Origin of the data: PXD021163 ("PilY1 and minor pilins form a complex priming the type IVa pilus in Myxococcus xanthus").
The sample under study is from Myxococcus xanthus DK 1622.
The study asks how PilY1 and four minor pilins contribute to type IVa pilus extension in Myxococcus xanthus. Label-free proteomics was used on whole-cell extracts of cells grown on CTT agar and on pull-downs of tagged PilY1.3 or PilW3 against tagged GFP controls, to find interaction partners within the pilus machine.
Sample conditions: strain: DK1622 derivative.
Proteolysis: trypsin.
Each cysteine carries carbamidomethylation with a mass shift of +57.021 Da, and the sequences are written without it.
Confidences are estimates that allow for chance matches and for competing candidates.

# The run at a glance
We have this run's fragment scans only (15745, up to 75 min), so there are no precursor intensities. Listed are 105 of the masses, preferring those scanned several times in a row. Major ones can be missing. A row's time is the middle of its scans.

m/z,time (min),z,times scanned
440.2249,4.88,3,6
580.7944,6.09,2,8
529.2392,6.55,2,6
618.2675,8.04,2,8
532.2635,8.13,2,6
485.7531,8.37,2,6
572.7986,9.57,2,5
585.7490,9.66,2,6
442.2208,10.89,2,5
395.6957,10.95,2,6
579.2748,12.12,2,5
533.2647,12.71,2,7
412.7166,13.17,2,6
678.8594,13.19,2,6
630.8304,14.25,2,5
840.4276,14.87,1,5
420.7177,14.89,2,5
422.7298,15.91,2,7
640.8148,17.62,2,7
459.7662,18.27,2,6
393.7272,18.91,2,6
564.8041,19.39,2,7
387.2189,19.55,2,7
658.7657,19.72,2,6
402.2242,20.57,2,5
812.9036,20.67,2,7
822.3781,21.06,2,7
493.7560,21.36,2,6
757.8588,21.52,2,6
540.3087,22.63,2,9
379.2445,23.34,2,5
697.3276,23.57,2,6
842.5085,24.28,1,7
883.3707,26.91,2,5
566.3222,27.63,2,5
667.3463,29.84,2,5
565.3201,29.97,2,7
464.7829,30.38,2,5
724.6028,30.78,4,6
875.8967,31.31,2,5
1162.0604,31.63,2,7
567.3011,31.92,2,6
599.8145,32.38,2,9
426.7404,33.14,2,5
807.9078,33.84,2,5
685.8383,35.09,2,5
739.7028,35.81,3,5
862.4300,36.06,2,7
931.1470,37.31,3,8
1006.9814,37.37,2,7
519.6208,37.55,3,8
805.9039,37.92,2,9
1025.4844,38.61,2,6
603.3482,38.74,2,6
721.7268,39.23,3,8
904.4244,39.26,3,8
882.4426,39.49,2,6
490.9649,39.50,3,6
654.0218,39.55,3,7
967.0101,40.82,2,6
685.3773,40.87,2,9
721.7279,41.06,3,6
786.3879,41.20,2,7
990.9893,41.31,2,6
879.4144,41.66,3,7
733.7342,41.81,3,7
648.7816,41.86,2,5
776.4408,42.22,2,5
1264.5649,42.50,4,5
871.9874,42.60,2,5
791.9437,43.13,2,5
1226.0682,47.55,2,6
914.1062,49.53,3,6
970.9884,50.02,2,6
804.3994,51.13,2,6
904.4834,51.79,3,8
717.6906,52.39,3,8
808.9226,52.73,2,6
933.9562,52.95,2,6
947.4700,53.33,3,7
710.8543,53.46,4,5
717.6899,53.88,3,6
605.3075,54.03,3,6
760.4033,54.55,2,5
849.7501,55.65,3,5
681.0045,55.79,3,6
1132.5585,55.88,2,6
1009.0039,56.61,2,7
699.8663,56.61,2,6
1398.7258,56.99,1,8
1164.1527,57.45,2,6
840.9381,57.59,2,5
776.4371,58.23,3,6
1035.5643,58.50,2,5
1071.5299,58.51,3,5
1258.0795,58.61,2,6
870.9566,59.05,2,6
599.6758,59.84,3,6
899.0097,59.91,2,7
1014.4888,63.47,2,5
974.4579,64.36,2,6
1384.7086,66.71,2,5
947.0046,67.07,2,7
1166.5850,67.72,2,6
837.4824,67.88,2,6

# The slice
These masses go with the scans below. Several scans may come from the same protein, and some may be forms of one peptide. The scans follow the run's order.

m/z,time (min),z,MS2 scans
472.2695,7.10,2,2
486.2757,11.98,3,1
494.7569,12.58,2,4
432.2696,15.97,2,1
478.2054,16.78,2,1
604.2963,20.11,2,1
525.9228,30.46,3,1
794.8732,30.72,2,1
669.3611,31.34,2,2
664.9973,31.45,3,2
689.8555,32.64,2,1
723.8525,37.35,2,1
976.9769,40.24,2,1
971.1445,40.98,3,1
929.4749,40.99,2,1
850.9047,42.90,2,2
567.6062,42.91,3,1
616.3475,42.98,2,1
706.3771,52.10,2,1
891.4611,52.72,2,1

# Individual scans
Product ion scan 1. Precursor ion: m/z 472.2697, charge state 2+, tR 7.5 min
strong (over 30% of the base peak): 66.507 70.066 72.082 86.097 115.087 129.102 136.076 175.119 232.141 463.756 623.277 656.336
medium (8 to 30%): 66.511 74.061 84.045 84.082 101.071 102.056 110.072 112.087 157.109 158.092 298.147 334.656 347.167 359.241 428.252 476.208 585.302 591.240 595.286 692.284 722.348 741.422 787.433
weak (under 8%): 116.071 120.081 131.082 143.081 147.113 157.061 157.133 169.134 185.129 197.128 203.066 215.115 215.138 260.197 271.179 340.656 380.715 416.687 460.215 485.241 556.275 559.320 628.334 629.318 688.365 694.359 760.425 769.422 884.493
Proposed peptides:
1. RVEAEAIR, 0.99
Source protein: Outer membrane protein assembly factor BamA (MXAN_4728, Q1D383)
Fragment assignments: [(175.119, "y1"), (359.241, "y3"), (559.320, "y5"), (688.365, "y6"), (787.433, "y7"), (585.302, "b5"), (656.336, "b6"), (769.422, "b7"), (157.109, "y1-18"), (158.092, "y1-17"), (271.179, "y2-17"), (741.422, "a7"), (463.756, "precursor-17^2"), (72.082, "imm V"), (84.045, "imm E-18"), (86.097, "imm L/I"), (102.056, "imm E"), (112.087, "imm R-17")]
Further peaks fit a co-eluting peptide: SRESYVTDEDGR, 3+, precursor 471.88. Ions: y2 232.141, y3 347.167, b4 460.215, y4 476.208, y5 591.240, b5 623.277, y6 692.284, b6 722.348

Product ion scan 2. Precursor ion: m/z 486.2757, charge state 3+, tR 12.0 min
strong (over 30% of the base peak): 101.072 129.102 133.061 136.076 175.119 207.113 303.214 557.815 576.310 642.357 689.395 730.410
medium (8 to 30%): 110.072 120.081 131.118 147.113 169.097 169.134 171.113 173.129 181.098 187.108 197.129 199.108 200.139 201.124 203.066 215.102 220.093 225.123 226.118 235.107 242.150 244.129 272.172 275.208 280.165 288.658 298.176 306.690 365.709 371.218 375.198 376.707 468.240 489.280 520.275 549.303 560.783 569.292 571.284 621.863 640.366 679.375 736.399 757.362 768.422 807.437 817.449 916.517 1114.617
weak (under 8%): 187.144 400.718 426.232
Proposed peptides:
1. VDKPTVQLSADKR, 0.99
Source protein: Outer membrane protein assembly factor BamA (MXAN_4728, Q1D383)
Fragment assignments: [(175.119, "y1"), (303.214, "y2"), (489.280, "y4"), (576.310, "y5"), (288.658, "y5^2"), (689.395, "y6"), (817.449, "y7"), (916.517, "y8"), (1114.617, "y10"), (557.815, "y10^2"), (621.863, "y11^2"), (679.375, "y12^2"), (215.102, "b2"), (640.366, "b6"), (768.422, "b7"), (400.718, "y7-17^2"), (549.303, "y10-17^2"), (569.292, "b11-17^2"), (187.108, "a2"), (280.165, "internal PTV-18"), (298.176, "internal PTV"), (426.232, "internal PTVQ"), (101.072, "imm Q")]

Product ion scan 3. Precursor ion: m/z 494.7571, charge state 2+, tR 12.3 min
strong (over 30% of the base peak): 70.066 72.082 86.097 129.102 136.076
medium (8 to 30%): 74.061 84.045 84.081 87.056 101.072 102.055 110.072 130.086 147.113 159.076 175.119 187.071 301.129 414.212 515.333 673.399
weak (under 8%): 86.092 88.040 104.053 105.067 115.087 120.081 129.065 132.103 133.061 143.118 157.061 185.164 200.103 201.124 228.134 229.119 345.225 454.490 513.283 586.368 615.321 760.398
Proposed peptides:
1. ADESAGIVAR, 0.99
Source protein: histidine kinase (MXAN_3606, Q1D6C9)
Fragment assignments: [(175.119, "y1"), (345.225, "y3"), (515.333, "y5"), (586.368, "y6"), (673.399, "y7"), (187.071, "b2"), (159.076, "a2"), (72.082, "imm V"), (84.045, "imm E-18"), (86.097, "imm L/I"), (88.040, "imm D"), (102.055, "imm E")]

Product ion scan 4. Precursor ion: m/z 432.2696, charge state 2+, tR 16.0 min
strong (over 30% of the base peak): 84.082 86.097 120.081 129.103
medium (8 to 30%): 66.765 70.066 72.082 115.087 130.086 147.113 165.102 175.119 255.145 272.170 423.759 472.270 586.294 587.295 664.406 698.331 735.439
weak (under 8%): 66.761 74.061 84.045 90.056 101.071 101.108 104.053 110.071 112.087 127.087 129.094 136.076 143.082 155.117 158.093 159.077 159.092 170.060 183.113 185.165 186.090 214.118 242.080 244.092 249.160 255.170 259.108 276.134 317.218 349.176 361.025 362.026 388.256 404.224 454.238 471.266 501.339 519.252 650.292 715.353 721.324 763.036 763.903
Proposed peptides:
1. KAYIAGLK, 0.99
Source protein: Uncharacterized protein (MXAN_0572, Q1DET2)
Fragment assignments: [(147.113, "y1"), (317.218, "y3"), (388.256, "y4"), (501.339, "y5"), (664.406, "y6"), (735.439, "y7"), (129.103, "y1-18"), (130.086, "y1-17"), (183.113, "b2-17"), (101.108, "a1"), (423.759, "precursor-17^2"), (84.082, "imm K-17"), (86.097, "imm L/I"), (136.076, "imm Y")]

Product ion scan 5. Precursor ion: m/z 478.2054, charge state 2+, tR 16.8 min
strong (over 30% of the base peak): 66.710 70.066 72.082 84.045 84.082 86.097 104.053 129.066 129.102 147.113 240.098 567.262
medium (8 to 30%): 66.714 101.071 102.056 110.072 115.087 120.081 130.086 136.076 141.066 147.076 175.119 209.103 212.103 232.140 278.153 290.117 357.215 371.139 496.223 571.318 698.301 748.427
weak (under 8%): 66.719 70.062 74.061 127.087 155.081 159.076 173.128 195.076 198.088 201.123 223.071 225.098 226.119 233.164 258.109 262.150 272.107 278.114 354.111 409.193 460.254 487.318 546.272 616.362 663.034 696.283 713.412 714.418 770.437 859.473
Proposed peptides:
1. EQMASMMK, 0.99
Source protein: Outer membrane protein assembly factor BamA (MXAN_4728, Q1D383)
Fragment assignments: [(147.113, "y1"), (278.153, "y2"), (409.193, "y3"), (496.223, "y4"), (567.262, "y5"), (698.301, "y6"), (258.109, "b2"), (129.102, "y1-18"), (130.086, "y1-17"), (240.098, "b2-18"), (371.139, "b3-18"), (102.056, "a1"), (272.107, "internal MAS-18"), (290.117, "internal MAS"), (84.045, "imm E-18"), (84.082, "imm K-17"), (101.071, "imm Q"), (104.053, "imm M")]

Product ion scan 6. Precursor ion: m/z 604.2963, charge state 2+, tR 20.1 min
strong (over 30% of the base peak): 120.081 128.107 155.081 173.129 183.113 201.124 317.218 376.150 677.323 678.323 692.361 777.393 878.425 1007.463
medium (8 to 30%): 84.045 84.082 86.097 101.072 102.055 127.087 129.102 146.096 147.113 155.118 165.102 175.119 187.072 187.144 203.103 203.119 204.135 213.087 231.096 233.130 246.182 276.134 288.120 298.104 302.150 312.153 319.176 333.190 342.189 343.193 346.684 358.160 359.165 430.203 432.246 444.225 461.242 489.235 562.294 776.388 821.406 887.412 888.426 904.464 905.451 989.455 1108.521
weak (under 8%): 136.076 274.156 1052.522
Proposed peptides:
1. VTEGEPYDIGK, 0.99
Source protein: Outer membrane protein assembly factor BamA (MXAN_4728, Q1D383)
Fragment assignments: [(147.113, "y1"), (204.135, "y2"), (317.218, "y3"), (432.246, "y4"), (692.361, "y6"), (346.684, "y6^2"), (821.406, "y7"), (878.425, "y8"), (1007.463, "y9"), (1108.521, "y10"), (201.124, "b2"), (129.102, "y1-18"), (989.455, "y9-18"), (183.113, "b2-18"), (312.153, "b3-18"), (173.129, "a2"), (288.120, "internal TEG"), (376.150, "internal PYD"), (489.235, "internal PYDI"), (84.045, "imm E-18"), (84.082, "imm K-17"), (86.097, "imm L/I"), (102.055, "imm E"), (136.076, "imm Y")]

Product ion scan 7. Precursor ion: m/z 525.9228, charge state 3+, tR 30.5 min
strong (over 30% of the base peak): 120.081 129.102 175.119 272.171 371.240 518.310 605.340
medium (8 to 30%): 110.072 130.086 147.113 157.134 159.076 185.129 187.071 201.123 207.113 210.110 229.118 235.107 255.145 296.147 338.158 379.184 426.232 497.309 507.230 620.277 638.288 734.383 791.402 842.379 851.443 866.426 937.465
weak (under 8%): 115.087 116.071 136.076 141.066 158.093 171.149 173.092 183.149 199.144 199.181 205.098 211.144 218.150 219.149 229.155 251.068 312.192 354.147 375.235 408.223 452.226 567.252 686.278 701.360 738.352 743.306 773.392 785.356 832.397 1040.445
Proposed peptides:
1. VENHSAFGESFVPR, 0.99
Source protein: TonB-dependent receptor (MXAN_6547, Q1CY54)
Fragment assignments: [(175.119, "y1"), (272.171, "y2"), (371.240, "y3"), (518.310, "y4"), (605.340, "y5"), (734.383, "y6"), (791.402, "y7"), (229.118, "b2"), (567.252, "b5"), (638.288, "b6"), (785.356, "b7"), (842.379, "b8"), (158.093, "y1-17"), (255.145, "y2-17"), (773.392, "y7-18"), (620.277, "b6-18"), (1040.445, "b10-18"), (201.123, "a2"), (141.066, "internal SA-18"), (159.076, "internal SA"), (187.071, "internal GE"), (205.098, "internal FG"), (207.113, "internal SF-28"), (235.107, "internal SF"), (110.072, "imm H"), (120.081, "imm F")]

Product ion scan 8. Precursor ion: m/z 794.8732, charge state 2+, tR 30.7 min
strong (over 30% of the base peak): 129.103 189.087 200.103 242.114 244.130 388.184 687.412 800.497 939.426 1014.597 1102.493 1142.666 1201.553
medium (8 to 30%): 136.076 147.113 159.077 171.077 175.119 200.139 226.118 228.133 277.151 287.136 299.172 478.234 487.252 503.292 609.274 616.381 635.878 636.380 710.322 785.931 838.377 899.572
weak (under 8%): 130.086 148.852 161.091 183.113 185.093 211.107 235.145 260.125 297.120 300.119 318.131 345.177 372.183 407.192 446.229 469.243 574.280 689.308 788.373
Proposed peptides:
1. TSAQVYTQTMAEMK, 0.99
Source protein: Lipoprotein (MXAN_4984, Q1D2I3)
Fragment assignments: [(147.113, "y1"), (407.192, "y3"), (478.234, "y4"), (609.274, "y5"), (710.322, "y6"), (838.377, "y7"), (939.426, "y8"), (1102.493, "y9"), (1201.553, "y10"), (189.087, "b2"), (260.125, "b3"), (388.184, "b4"), (487.252, "b5"), (129.103, "y1-18"), (130.086, "y1-17"), (171.077, "b2-18"), (242.114, "b3-18"), (469.243, "b5-18"), (161.091, "a2"), (159.077, "internal SA"), (200.103, "internal AQ"), (200.139, "internal QV-28"), (228.133, "internal QV"), (287.136, "internal SAQ"), (299.172, "internal AQV"), (136.076, "imm Y")]

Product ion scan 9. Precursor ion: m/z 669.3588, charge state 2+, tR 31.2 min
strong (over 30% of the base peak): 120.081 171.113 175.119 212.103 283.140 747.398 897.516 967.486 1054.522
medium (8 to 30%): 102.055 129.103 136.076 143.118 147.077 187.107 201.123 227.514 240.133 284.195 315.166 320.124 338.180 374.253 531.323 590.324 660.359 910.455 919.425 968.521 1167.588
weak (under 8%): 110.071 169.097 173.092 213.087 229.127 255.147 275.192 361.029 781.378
Proposed peptides:
1. VALSGYSEATLAR, 0.99
Source protein: Lipoprotein (MXAN_4984, Q1D2I3)
Fragment assignments: [(175.119, "y1"), (531.323, "y5"), (660.359, "y6"), (747.398, "y7"), (910.455, "y8"), (967.486, "y9"), (1054.522, "y10"), (1167.588, "y11"), (171.113, "b2"), (284.195, "b3"), (229.127, "y2-17"), (143.118, "a2"), (173.092, "internal AT"), (201.123, "internal LS"), (102.055, "imm E"), (136.076, "imm Y")]

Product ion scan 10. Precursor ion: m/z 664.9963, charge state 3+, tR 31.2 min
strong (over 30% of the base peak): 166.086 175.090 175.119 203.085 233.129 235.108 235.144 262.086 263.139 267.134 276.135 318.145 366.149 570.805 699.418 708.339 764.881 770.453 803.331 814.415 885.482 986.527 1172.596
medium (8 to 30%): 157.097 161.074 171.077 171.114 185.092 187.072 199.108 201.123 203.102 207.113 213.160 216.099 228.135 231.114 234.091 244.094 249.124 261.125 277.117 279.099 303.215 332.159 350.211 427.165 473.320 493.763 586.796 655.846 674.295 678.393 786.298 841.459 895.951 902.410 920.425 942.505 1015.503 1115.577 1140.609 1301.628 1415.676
Proposed peptides:
1. MAYVLNEGETDAPEGLKR, 0.99
Source protein: Lipoprotein (MXAN_4984, Q1D2I3)
Fragment assignments: [(175.119, "y1"), (303.215, "y2"), (473.320, "y4"), (699.418, "y6"), (350.211, "y6^2"), (770.453, "y7"), (885.482, "y8"), (986.527, "y9"), (493.763, "y9^2"), (1115.577, "y10"), (1172.596, "y11"), (586.796, "y11^2"), (1301.628, "y12"), (1415.676, "y13"), (708.339, "y13^2"), (764.881, "y14^2"), (814.415, "y15^2"), (895.951, "y16^2"), (203.085, "b2"), (366.149, "b3"), (175.090, "a2"), (171.114, "internal GL"), (187.072, "internal EG"), (207.113, "internal AY-28"), (213.160, "internal VL"), (216.099, "internal NE-28"), (228.135, "internal LN"), (235.108, "internal AY"), (235.144, "internal YV-28"), (244.094, "internal NE"), (263.139, "internal YV")]

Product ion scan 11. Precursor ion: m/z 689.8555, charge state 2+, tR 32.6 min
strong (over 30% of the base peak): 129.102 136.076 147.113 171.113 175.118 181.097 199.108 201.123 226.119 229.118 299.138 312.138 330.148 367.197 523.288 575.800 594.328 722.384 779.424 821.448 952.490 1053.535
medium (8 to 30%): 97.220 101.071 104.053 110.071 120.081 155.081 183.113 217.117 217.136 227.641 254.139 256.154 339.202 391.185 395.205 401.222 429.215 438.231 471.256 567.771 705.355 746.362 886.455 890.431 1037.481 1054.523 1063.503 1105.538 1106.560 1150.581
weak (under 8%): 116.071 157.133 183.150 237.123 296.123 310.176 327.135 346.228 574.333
Proposed peptides:
1. LDPTMVQAGVGYK, 0.99
Source protein: TonB-dependent receptor (MXAN_6547, Q1CY54)
Fragment assignments: [(147.113, "y1"), (310.176, "y2"), (367.197, "y3"), (523.288, "y5"), (594.328, "y6"), (722.384, "y7"), (821.448, "y8"), (952.490, "y9"), (1053.535, "y10"), (1150.581, "y11"), (575.800, "y11^2"), (229.118, "b2"), (129.102, "y1-18"), (705.355, "y7-17"), (201.123, "a2"), (171.113, "internal PT-28"), (181.097, "internal PT-18"), (199.108, "internal PT"), (312.138, "internal PTM-18"), (330.148, "internal PTM"), (429.215, "internal PTMV"), (101.071, "imm Q"), (104.053, "imm M"), (136.076, "imm Y")]

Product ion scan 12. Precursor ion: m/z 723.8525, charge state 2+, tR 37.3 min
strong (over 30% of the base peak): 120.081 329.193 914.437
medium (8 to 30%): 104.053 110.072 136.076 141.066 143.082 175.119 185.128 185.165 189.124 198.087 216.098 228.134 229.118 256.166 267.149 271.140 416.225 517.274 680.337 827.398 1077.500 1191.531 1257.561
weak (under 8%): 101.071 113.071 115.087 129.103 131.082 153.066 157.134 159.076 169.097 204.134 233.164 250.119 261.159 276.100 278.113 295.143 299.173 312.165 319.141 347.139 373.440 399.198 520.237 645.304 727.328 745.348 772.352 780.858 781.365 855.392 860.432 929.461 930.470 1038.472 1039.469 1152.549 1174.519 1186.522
Proposed peptides:
1. AALNYSFYTPSGR, 0.98
Source protein: TonB-dependent receptor (MXAN_6547, Q1CY54)
Fragment assignments: [(175.119, "y1"), (416.225, "y4"), (517.274, "y5"), (680.337, "y6"), (827.398, "y7"), (914.437, "y8"), (1077.500, "y9"), (143.082, "b2"), (256.166, "b3"), (399.198, "y4-17"), (1174.519, "y10-17"), (115.087, "a2"), (157.134, "internal AL-28"), (185.128, "internal AL"), (228.134, "internal LN"), (250.119, "internal NY-28"), (278.113, "internal NY"), (299.173, "internal ALN"), (120.081, "imm F"), (136.076, "imm Y")]
Further peaks fit a co-eluting peptide: ASGMFLYNTNHALTAEDPGR, 3+, precursor 722.34. Ions: b2 159.076, b3 216.098, y3 329.193, b4 347.139, y7 745.348

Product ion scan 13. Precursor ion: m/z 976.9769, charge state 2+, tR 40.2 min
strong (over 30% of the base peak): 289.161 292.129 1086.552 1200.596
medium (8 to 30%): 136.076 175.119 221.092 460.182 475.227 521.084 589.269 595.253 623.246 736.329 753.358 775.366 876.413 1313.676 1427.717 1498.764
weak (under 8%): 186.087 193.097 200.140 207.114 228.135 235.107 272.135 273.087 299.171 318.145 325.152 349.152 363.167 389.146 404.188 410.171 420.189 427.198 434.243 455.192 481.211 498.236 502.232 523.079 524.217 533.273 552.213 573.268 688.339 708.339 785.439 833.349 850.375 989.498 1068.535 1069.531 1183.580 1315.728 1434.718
Proposed peptides:
1. GYAYANINPITSVNADNR, 0.99
Source protein: Outer membrane protein assembly factor BamA (MXAN_4728, Q1D383)
Fragment assignments: [(175.119, "y1"), (289.161, "y2"), (404.188, "y3"), (475.227, "y4"), (589.269, "y5"), (688.339, "y6"), (775.366, "y7"), (876.413, "y8"), (989.498, "y9"), (1086.552, "y10"), (1200.596, "y11"), (1313.676, "y12"), (1427.717, "y13"), (1498.764, "y14"), (221.092, "b2"), (292.129, "b3"), (455.192, "b4"), (753.358, "b7"), (272.135, "y2-17"), (1068.535, "y10-18"), (1069.531, "y10-17"), (1183.580, "y11-17"), (623.246, "b6-17"), (736.329, "b7-17"), (850.375, "b8-17"), (193.097, "a2"), (427.198, "a4"), (186.087, "internal AN"), (200.140, "internal NI-28"), (207.114, "internal YA-28"), (228.135, "internal NI"), (235.107, "internal YA"), (299.171, "internal ANI"), (349.152, "internal YAN"), (420.189, "internal AYAN"), (136.076, "imm Y")]

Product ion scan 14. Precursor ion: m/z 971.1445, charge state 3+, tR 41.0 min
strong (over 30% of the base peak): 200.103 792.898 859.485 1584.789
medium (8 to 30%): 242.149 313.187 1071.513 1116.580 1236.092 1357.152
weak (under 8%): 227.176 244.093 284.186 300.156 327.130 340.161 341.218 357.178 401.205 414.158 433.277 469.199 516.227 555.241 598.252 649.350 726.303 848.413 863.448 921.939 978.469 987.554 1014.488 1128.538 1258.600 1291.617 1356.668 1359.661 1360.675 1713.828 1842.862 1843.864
Proposed peptides:
1. AQLQDTLDAIEEPGANEEQPLSEASKK, 0.99
Source protein: Uncharacterized protein (MXAN_0572, Q1DET2)
Fragment assignments: [(433.277, "y4"), (649.350, "y6"), (859.485, "y8"), (987.554, "y9"), (1116.580, "y10"), (1359.661, "y12"), (1584.789, "y15"), (792.898, "y15^2"), (1713.828, "y16"), (1842.862, "y17"), (921.939, "y17^2"), (978.469, "y18^2"), (1071.513, "y20^2"), (1236.092, "y23^2"), (1356.668, "y25^2"), (200.103, "b2"), (313.187, "b3"), (848.413, "y16-18^2"), (1291.617, "y24-17^2"), (242.149, "internal QL"), (244.093, "internal QD"), (300.156, "internal LDA"), (340.161, "internal PGAN"), (357.178, "internal LQD"), (401.205, "internal TLDA"), (1360.675, "y12 13C"), (1843.864, "y17 13C")]

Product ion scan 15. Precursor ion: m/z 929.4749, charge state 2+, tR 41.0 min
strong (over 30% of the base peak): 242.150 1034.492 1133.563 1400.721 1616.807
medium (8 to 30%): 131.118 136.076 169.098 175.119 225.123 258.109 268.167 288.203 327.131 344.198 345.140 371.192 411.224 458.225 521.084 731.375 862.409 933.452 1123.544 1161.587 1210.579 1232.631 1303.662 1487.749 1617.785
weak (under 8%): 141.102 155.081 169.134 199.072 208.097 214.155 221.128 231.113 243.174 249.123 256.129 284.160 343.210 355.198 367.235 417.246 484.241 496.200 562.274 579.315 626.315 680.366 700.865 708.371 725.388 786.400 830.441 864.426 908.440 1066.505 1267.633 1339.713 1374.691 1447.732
Proposed peptides:
1. LQESPAVVTAMNAEEIR, 0.99
Source protein: TonB-dependent receptor (MXAN_6547, Q1CY54)
Fragment assignments: [(175.119, "y1"), (288.203, "y2"), (417.246, "y3"), (731.375, "y6"), (862.409, "y7"), (933.452, "y8"), (1034.492, "y9"), (1133.563, "y10"), (1232.631, "y11"), (1303.662, "y12"), (1400.721, "y13"), (700.865, "y13^2"), (1487.749, "y14"), (1616.807, "y15"), (242.150, "b2"), (371.192, "b3"), (458.225, "b4"), (626.315, "b6"), (725.388, "b7"), (864.426, "y16-17^2"), (225.123, "b2-17"), (214.155, "a2"), (141.102, "internal PA-28"), (169.098, "internal PA"), (256.129, "internal SPA"), (258.109, "internal QE"), (268.167, "internal PAV"), (327.131, "internal QES-18"), (345.140, "internal QES"), (355.198, "internal SPAV"), (367.235, "internal PAVV")]

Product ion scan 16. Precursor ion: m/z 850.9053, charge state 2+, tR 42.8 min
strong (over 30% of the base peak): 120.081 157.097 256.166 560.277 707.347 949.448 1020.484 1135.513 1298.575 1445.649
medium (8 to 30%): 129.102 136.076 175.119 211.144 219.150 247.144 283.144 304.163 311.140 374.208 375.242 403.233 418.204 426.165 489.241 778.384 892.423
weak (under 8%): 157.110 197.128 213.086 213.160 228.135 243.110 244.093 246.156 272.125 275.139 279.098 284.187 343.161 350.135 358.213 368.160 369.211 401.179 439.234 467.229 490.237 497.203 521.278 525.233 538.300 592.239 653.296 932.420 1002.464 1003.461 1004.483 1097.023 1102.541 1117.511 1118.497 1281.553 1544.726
Proposed peptides:
1. GVVFYDAGNAFAANER, 0.99
Source protein: Outer membrane protein assembly factor BamA (MXAN_4728, Q1D383)
Fragment assignments: [(175.119, "y1"), (304.163, "y2"), (418.204, "y3"), (489.241, "y4"), (560.277, "y5"), (707.347, "y6"), (778.384, "y7"), (892.423, "y8"), (949.448, "y9"), (1020.484, "y10"), (1135.513, "y11"), (1298.575, "y12"), (1445.649, "y13"), (157.097, "b2"), (256.166, "b3"), (403.233, "b4"), (157.110, "y1-18"), (401.179, "y3-17"), (932.420, "y9-17"), (1003.461, "y10-17"), (1117.511, "y11-18"), (1281.553, "y12-17"), (129.102, "a2"), (375.242, "a4"), (219.150, "internal VF-28"), (243.110, "internal AGN"), (244.093, "internal NE"), (247.144, "internal VF"), (279.098, "internal YD"), (283.144, "internal FY-28"), (311.140, "internal FY"), (350.135, "internal YDA"), (426.165, "internal FYD"), (497.203, "internal FYDA"), (525.233, "internal VFYD"), (120.081, "imm F"), (136.076, "imm Y")]

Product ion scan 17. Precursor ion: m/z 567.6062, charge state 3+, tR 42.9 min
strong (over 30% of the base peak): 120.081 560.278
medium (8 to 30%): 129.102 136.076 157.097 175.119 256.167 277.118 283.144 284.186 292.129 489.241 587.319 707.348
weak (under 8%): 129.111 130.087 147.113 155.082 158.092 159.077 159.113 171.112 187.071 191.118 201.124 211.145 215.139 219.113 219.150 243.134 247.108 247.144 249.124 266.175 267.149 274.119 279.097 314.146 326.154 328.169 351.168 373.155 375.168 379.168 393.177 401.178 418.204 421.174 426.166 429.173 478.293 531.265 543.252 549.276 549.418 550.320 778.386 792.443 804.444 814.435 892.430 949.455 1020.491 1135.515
The same neutral mass as scan 16, in a different charge state and at about the same time. Recurring here: that scan's y4, y5, y6, y7, y8, y9, y10 and y11.
Proposed peptides:
1. GVVFYDAGNAFAANER, 0.99
Source protein: Outer membrane protein assembly factor BamA (MXAN_4728, Q1D383)
Fragment assignments: [(175.119, "y1"), (418.204, "y3"), (489.241, "y4"), (560.278, "y5"), (707.348, "y6"), (778.386, "y7"), (892.430, "y8"), (949.455, "y9"), (1020.491, "y10"), (1135.515, "y11"), (157.097, "b2"), (256.167, "b3"), (158.092, "y1-17"), (401.178, "y3-17"), (543.252, "y5-17"), (129.102, "a2"), (159.077, "internal DA-28"), (187.071, "internal DA"), (191.118, "internal AF-28"), (219.113, "internal AF"), (219.150, "internal VF-28"), (247.144, "internal VF"), (279.097, "internal YD"), (314.146, "internal AGNA"), (426.166, "internal FYD"), (120.081, "imm F"), (136.076, "imm Y")]

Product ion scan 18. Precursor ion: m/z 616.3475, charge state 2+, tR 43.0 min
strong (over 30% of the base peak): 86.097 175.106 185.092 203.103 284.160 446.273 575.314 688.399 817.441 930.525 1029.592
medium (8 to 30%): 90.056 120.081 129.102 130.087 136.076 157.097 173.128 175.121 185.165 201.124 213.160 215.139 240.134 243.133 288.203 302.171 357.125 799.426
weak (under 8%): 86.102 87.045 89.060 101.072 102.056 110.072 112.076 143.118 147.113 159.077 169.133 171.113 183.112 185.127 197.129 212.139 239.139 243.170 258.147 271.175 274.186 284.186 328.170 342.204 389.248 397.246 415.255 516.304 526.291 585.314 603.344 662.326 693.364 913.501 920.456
Proposed peptides:
1. TTVLELEGTLR, 0.99
Source protein: TonB-dependent receptor (MXAN_6547, Q1CY54)
Fragment assignments: [(175.121, "y1"), (288.203, "y2"), (389.248, "y3"), (446.273, "y4"), (575.314, "y5"), (688.399, "y6"), (817.441, "y7"), (930.525, "y8"), (1029.592, "y9"), (203.103, "b2"), (302.171, "b3"), (415.255, "b4"), (271.175, "y2-17"), (799.426, "y7-18"), (913.501, "y8-17"), (185.092, "b2-18"), (284.160, "b3-18"), (397.246, "b4-18"), (526.291, "b5-18"), (175.106, "a2"), (159.077, "internal GT"), (173.128, "internal TV-28"), (183.112, "internal TV-18"), (185.165, "internal VL-28"), (197.129, "internal TL-18"), (201.124, "internal TV"), (213.160, "internal VL"), (215.139, "internal TL"), (243.133, "internal LE"), (342.204, "internal VLE"), (86.097, "imm L/I"), (102.056, "imm E")]

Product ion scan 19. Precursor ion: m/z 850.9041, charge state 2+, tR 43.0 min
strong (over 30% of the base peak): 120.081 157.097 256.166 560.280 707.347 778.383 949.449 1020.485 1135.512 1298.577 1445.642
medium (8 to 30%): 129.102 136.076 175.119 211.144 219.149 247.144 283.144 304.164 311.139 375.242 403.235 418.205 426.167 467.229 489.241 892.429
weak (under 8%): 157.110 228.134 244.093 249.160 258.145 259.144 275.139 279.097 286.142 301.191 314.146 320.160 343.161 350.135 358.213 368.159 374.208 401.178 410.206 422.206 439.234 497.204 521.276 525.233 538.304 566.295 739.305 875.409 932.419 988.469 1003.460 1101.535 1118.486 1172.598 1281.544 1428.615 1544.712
Same precursor as scan 16 and at about the same time. Recurring here: scan 16's y6, y7, y8, y9, y10, y11, y12 and y13.
Proposed peptides:
1. GVVFYDAGNAFAANER, 0.99
Source protein: Outer membrane protein assembly factor BamA (MXAN_4728, Q1D383)
Fragment assignments: [(175.119, "y1"), (304.164, "y2"), (418.205, "y3"), (489.241, "y4"), (560.280, "y5"), (707.347, "y6"), (778.383, "y7"), (892.429, "y8"), (949.449, "y9"), (1020.485, "y10"), (1135.512, "y11"), (1298.577, "y12"), (1445.642, "y13"), (1544.712, "y14"), (157.097, "b2"), (256.166, "b3"), (403.235, "b4"), (566.295, "b5"), (157.110, "y1-18"), (401.178, "y3-17"), (932.419, "y9-17"), (1003.460, "y10-17"), (1118.486, "y11-17"), (1281.544, "y12-17"), (1428.615, "y13-17"), (129.102, "a2"), (375.242, "a4"), (538.304, "a5"), (219.149, "internal VF-28"), (244.093, "internal NE"), (247.144, "internal VF"), (279.097, "internal YD"), (283.144, "internal FY-28"), (311.139, "internal FY"), (314.146, "internal AGNA"), (350.135, "internal YDA"), (410.206, "internal VFY"), (426.167, "internal FYD"), (497.204, "internal FYDA"), (525.233, "internal VFYD"), (120.081, "imm F"), (136.076, "imm Y")]

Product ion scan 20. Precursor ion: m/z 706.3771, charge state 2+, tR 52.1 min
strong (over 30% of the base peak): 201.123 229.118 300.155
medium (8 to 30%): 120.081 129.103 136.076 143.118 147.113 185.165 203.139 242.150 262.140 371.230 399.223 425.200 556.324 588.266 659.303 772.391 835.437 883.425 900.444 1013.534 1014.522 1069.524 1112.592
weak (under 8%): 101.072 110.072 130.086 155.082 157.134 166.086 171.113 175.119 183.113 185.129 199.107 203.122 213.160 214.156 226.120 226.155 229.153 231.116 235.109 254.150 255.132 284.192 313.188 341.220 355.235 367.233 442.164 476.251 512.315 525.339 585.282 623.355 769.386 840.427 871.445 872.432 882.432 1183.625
Proposed peptides:
1. DLAVIQIAYYDK, 0.99
Source protein: Outer membrane protein assembly factor BamA (MXAN_4728, Q1D383)
Fragment assignments: [(147.113, "y1"), (262.140, "y2"), (425.200, "y3"), (588.266, "y4"), (659.303, "y5"), (772.391, "y6"), (900.444, "y7"), (1013.534, "y8"), (1112.592, "y9"), (1183.625, "y10"), (229.118, "b2"), (300.155, "b3"), (399.223, "b4"), (512.315, "b5"), (129.103, "y1-18"), (130.086, "y1-17"), (882.432, "y7-18"), (883.425, "y7-17"), (201.123, "a2"), (371.230, "a4"), (143.118, "internal AV-28"), (157.134, "internal LA-28"), (171.113, "internal AV"), (185.129, "internal LA"), (185.165, "internal VI-28"), (213.160, "internal VI"), (214.156, "internal IQ-28"), (235.109, "internal AY"), (242.150, "internal IQ"), (313.188, "internal QIA"), (341.220, "internal VIQ"), (355.235, "internal IQI"), (442.164, "internal YYD"), (476.251, "internal QIAY"), (101.072, "imm Q"), (136.076, "imm Y")]

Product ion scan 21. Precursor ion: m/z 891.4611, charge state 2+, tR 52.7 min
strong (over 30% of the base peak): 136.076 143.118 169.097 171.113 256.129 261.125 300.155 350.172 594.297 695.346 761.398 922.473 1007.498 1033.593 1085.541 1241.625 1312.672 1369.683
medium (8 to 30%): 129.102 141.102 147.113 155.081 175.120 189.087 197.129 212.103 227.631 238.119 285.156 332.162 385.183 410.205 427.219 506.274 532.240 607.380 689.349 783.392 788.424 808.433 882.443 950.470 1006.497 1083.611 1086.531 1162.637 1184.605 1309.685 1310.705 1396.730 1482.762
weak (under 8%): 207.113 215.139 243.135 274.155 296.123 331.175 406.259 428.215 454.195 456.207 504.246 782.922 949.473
Proposed peptides:
1. GLEIGAGVYNLTGTNFR, 0.99
Source protein: TonB-dependent receptor (MXAN_6547, Q1CY54)
Fragment assignments: [(175.120, "y1"), (594.297, "y5"), (695.346, "y6"), (808.433, "y7"), (922.473, "y8"), (1085.541, "y9"), (1184.605, "y10"), (1241.625, "y11"), (1312.672, "y12"), (1369.683, "y13"), (1482.762, "y14"), (171.113, "b2"), (300.155, "b3"), (143.118, "a2"), (215.139, "internal LT"), (243.135, "internal LE"), (285.156, "internal GAGV"), (136.076, "imm Y")]
Further peaks fit a co-eluting peptide: VPMPAGTEVYAMGGPGFGSTPGTPSFR, 3+, precursor 890.09. Ions: b2 197.129, y4 506.274, y7 761.398, b9 882.443, y9 949.473, y10 1006.497

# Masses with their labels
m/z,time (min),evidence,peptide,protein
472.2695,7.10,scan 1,RVEAEAIR,Outer membrane protein assembly factor BamA (Q1D383)
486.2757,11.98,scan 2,VDKPTVQLSADKR,Outer membrane protein assembly factor BamA (Q1D383)
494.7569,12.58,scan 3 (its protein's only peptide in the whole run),ADESAGIVAR,histidine kinase (Q1D6C9) (rests on one peptide)
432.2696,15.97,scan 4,KAYIAGLK,Uncharacterized protein (Q1DET2)
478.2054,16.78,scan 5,EQMASMMK,Outer membrane protein assembly factor BamA (Q1D383)
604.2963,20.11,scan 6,VTEGEPYDIGK,Outer membrane protein assembly factor BamA (Q1D383)
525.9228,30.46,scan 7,VENHSAFGESFVPR,TonB-dependent receptor (Q1CY54)
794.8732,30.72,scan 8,TSAQVYTQTMAEMK,Lipoprotein (Q1D2I3)
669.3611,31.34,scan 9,VALSGYSEATLAR,Lipoprotein (Q1D2I3)
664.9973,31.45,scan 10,MAYVLNEGETDAPEGLKR,Lipoprotein (Q1D2I3)
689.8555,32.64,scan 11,LDPTMVQAGVGYK,TonB-dependent receptor (Q1CY54)
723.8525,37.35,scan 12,AALNYSFYTPSGR,TonB-dependent receptor (Q1CY54)
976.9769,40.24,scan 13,GYAYANINPITSVNADNR,Outer membrane protein assembly factor BamA (Q1D383)
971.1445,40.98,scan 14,AQLQDTLDAIEEPGANEEQPLSEASKK,Uncharacterized protein (Q1DET2)
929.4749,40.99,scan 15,LQESPAVVTAMNAEEIR,TonB-dependent receptor (Q1CY54)
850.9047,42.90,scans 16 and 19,GVVFYDAGNAFAANER,Outer membrane protein assembly factor BamA (Q1D383)
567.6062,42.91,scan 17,GVVFYDAGNAFAANER,Outer membrane protein assembly factor BamA (Q1D383)
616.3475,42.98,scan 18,TTVLELEGTLR,TonB-dependent receptor (Q1CY54)
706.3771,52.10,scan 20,DLAVIQIAYYDK,Outer membrane protein assembly factor BamA (Q1D383)
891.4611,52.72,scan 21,GLEIGAGVYNLTGTNFR,TonB-dependent receptor (Q1CY54)

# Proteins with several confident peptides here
- Scans 1, 2, 5, 6, 13, 16, 17, 19 and 20: 7 peptides of Outer membrane protein assembly factor BamA (MXAN_4728, Q1D383). These scans cover residues 11-18, 199-210, 217-229, 237-247, 261-268, 295-312 and 674-689 of its 746 residues.
- Scans 4 and 14: 2 peptides of Uncharacterized protein (MXAN_0572, Q1DET2). These scans cover residues 133-140 and 208-234 of its 276 residues.
- Scans 7, 11, 12, 15, 18 and 21: 6 peptides of TonB-dependent receptor (MXAN_6547, Q1CY54). These scans cover residues 52-68, 239-251, 406-419, 458-468, 525-537 and 620-636 of its 669 residues.
- Scans 8, 9 and 10: 3 peptides of Lipoprotein (MXAN_4984, Q1D2I3). These scans cover residues 108-120, 303-320 and 342-355 of its 472 residues.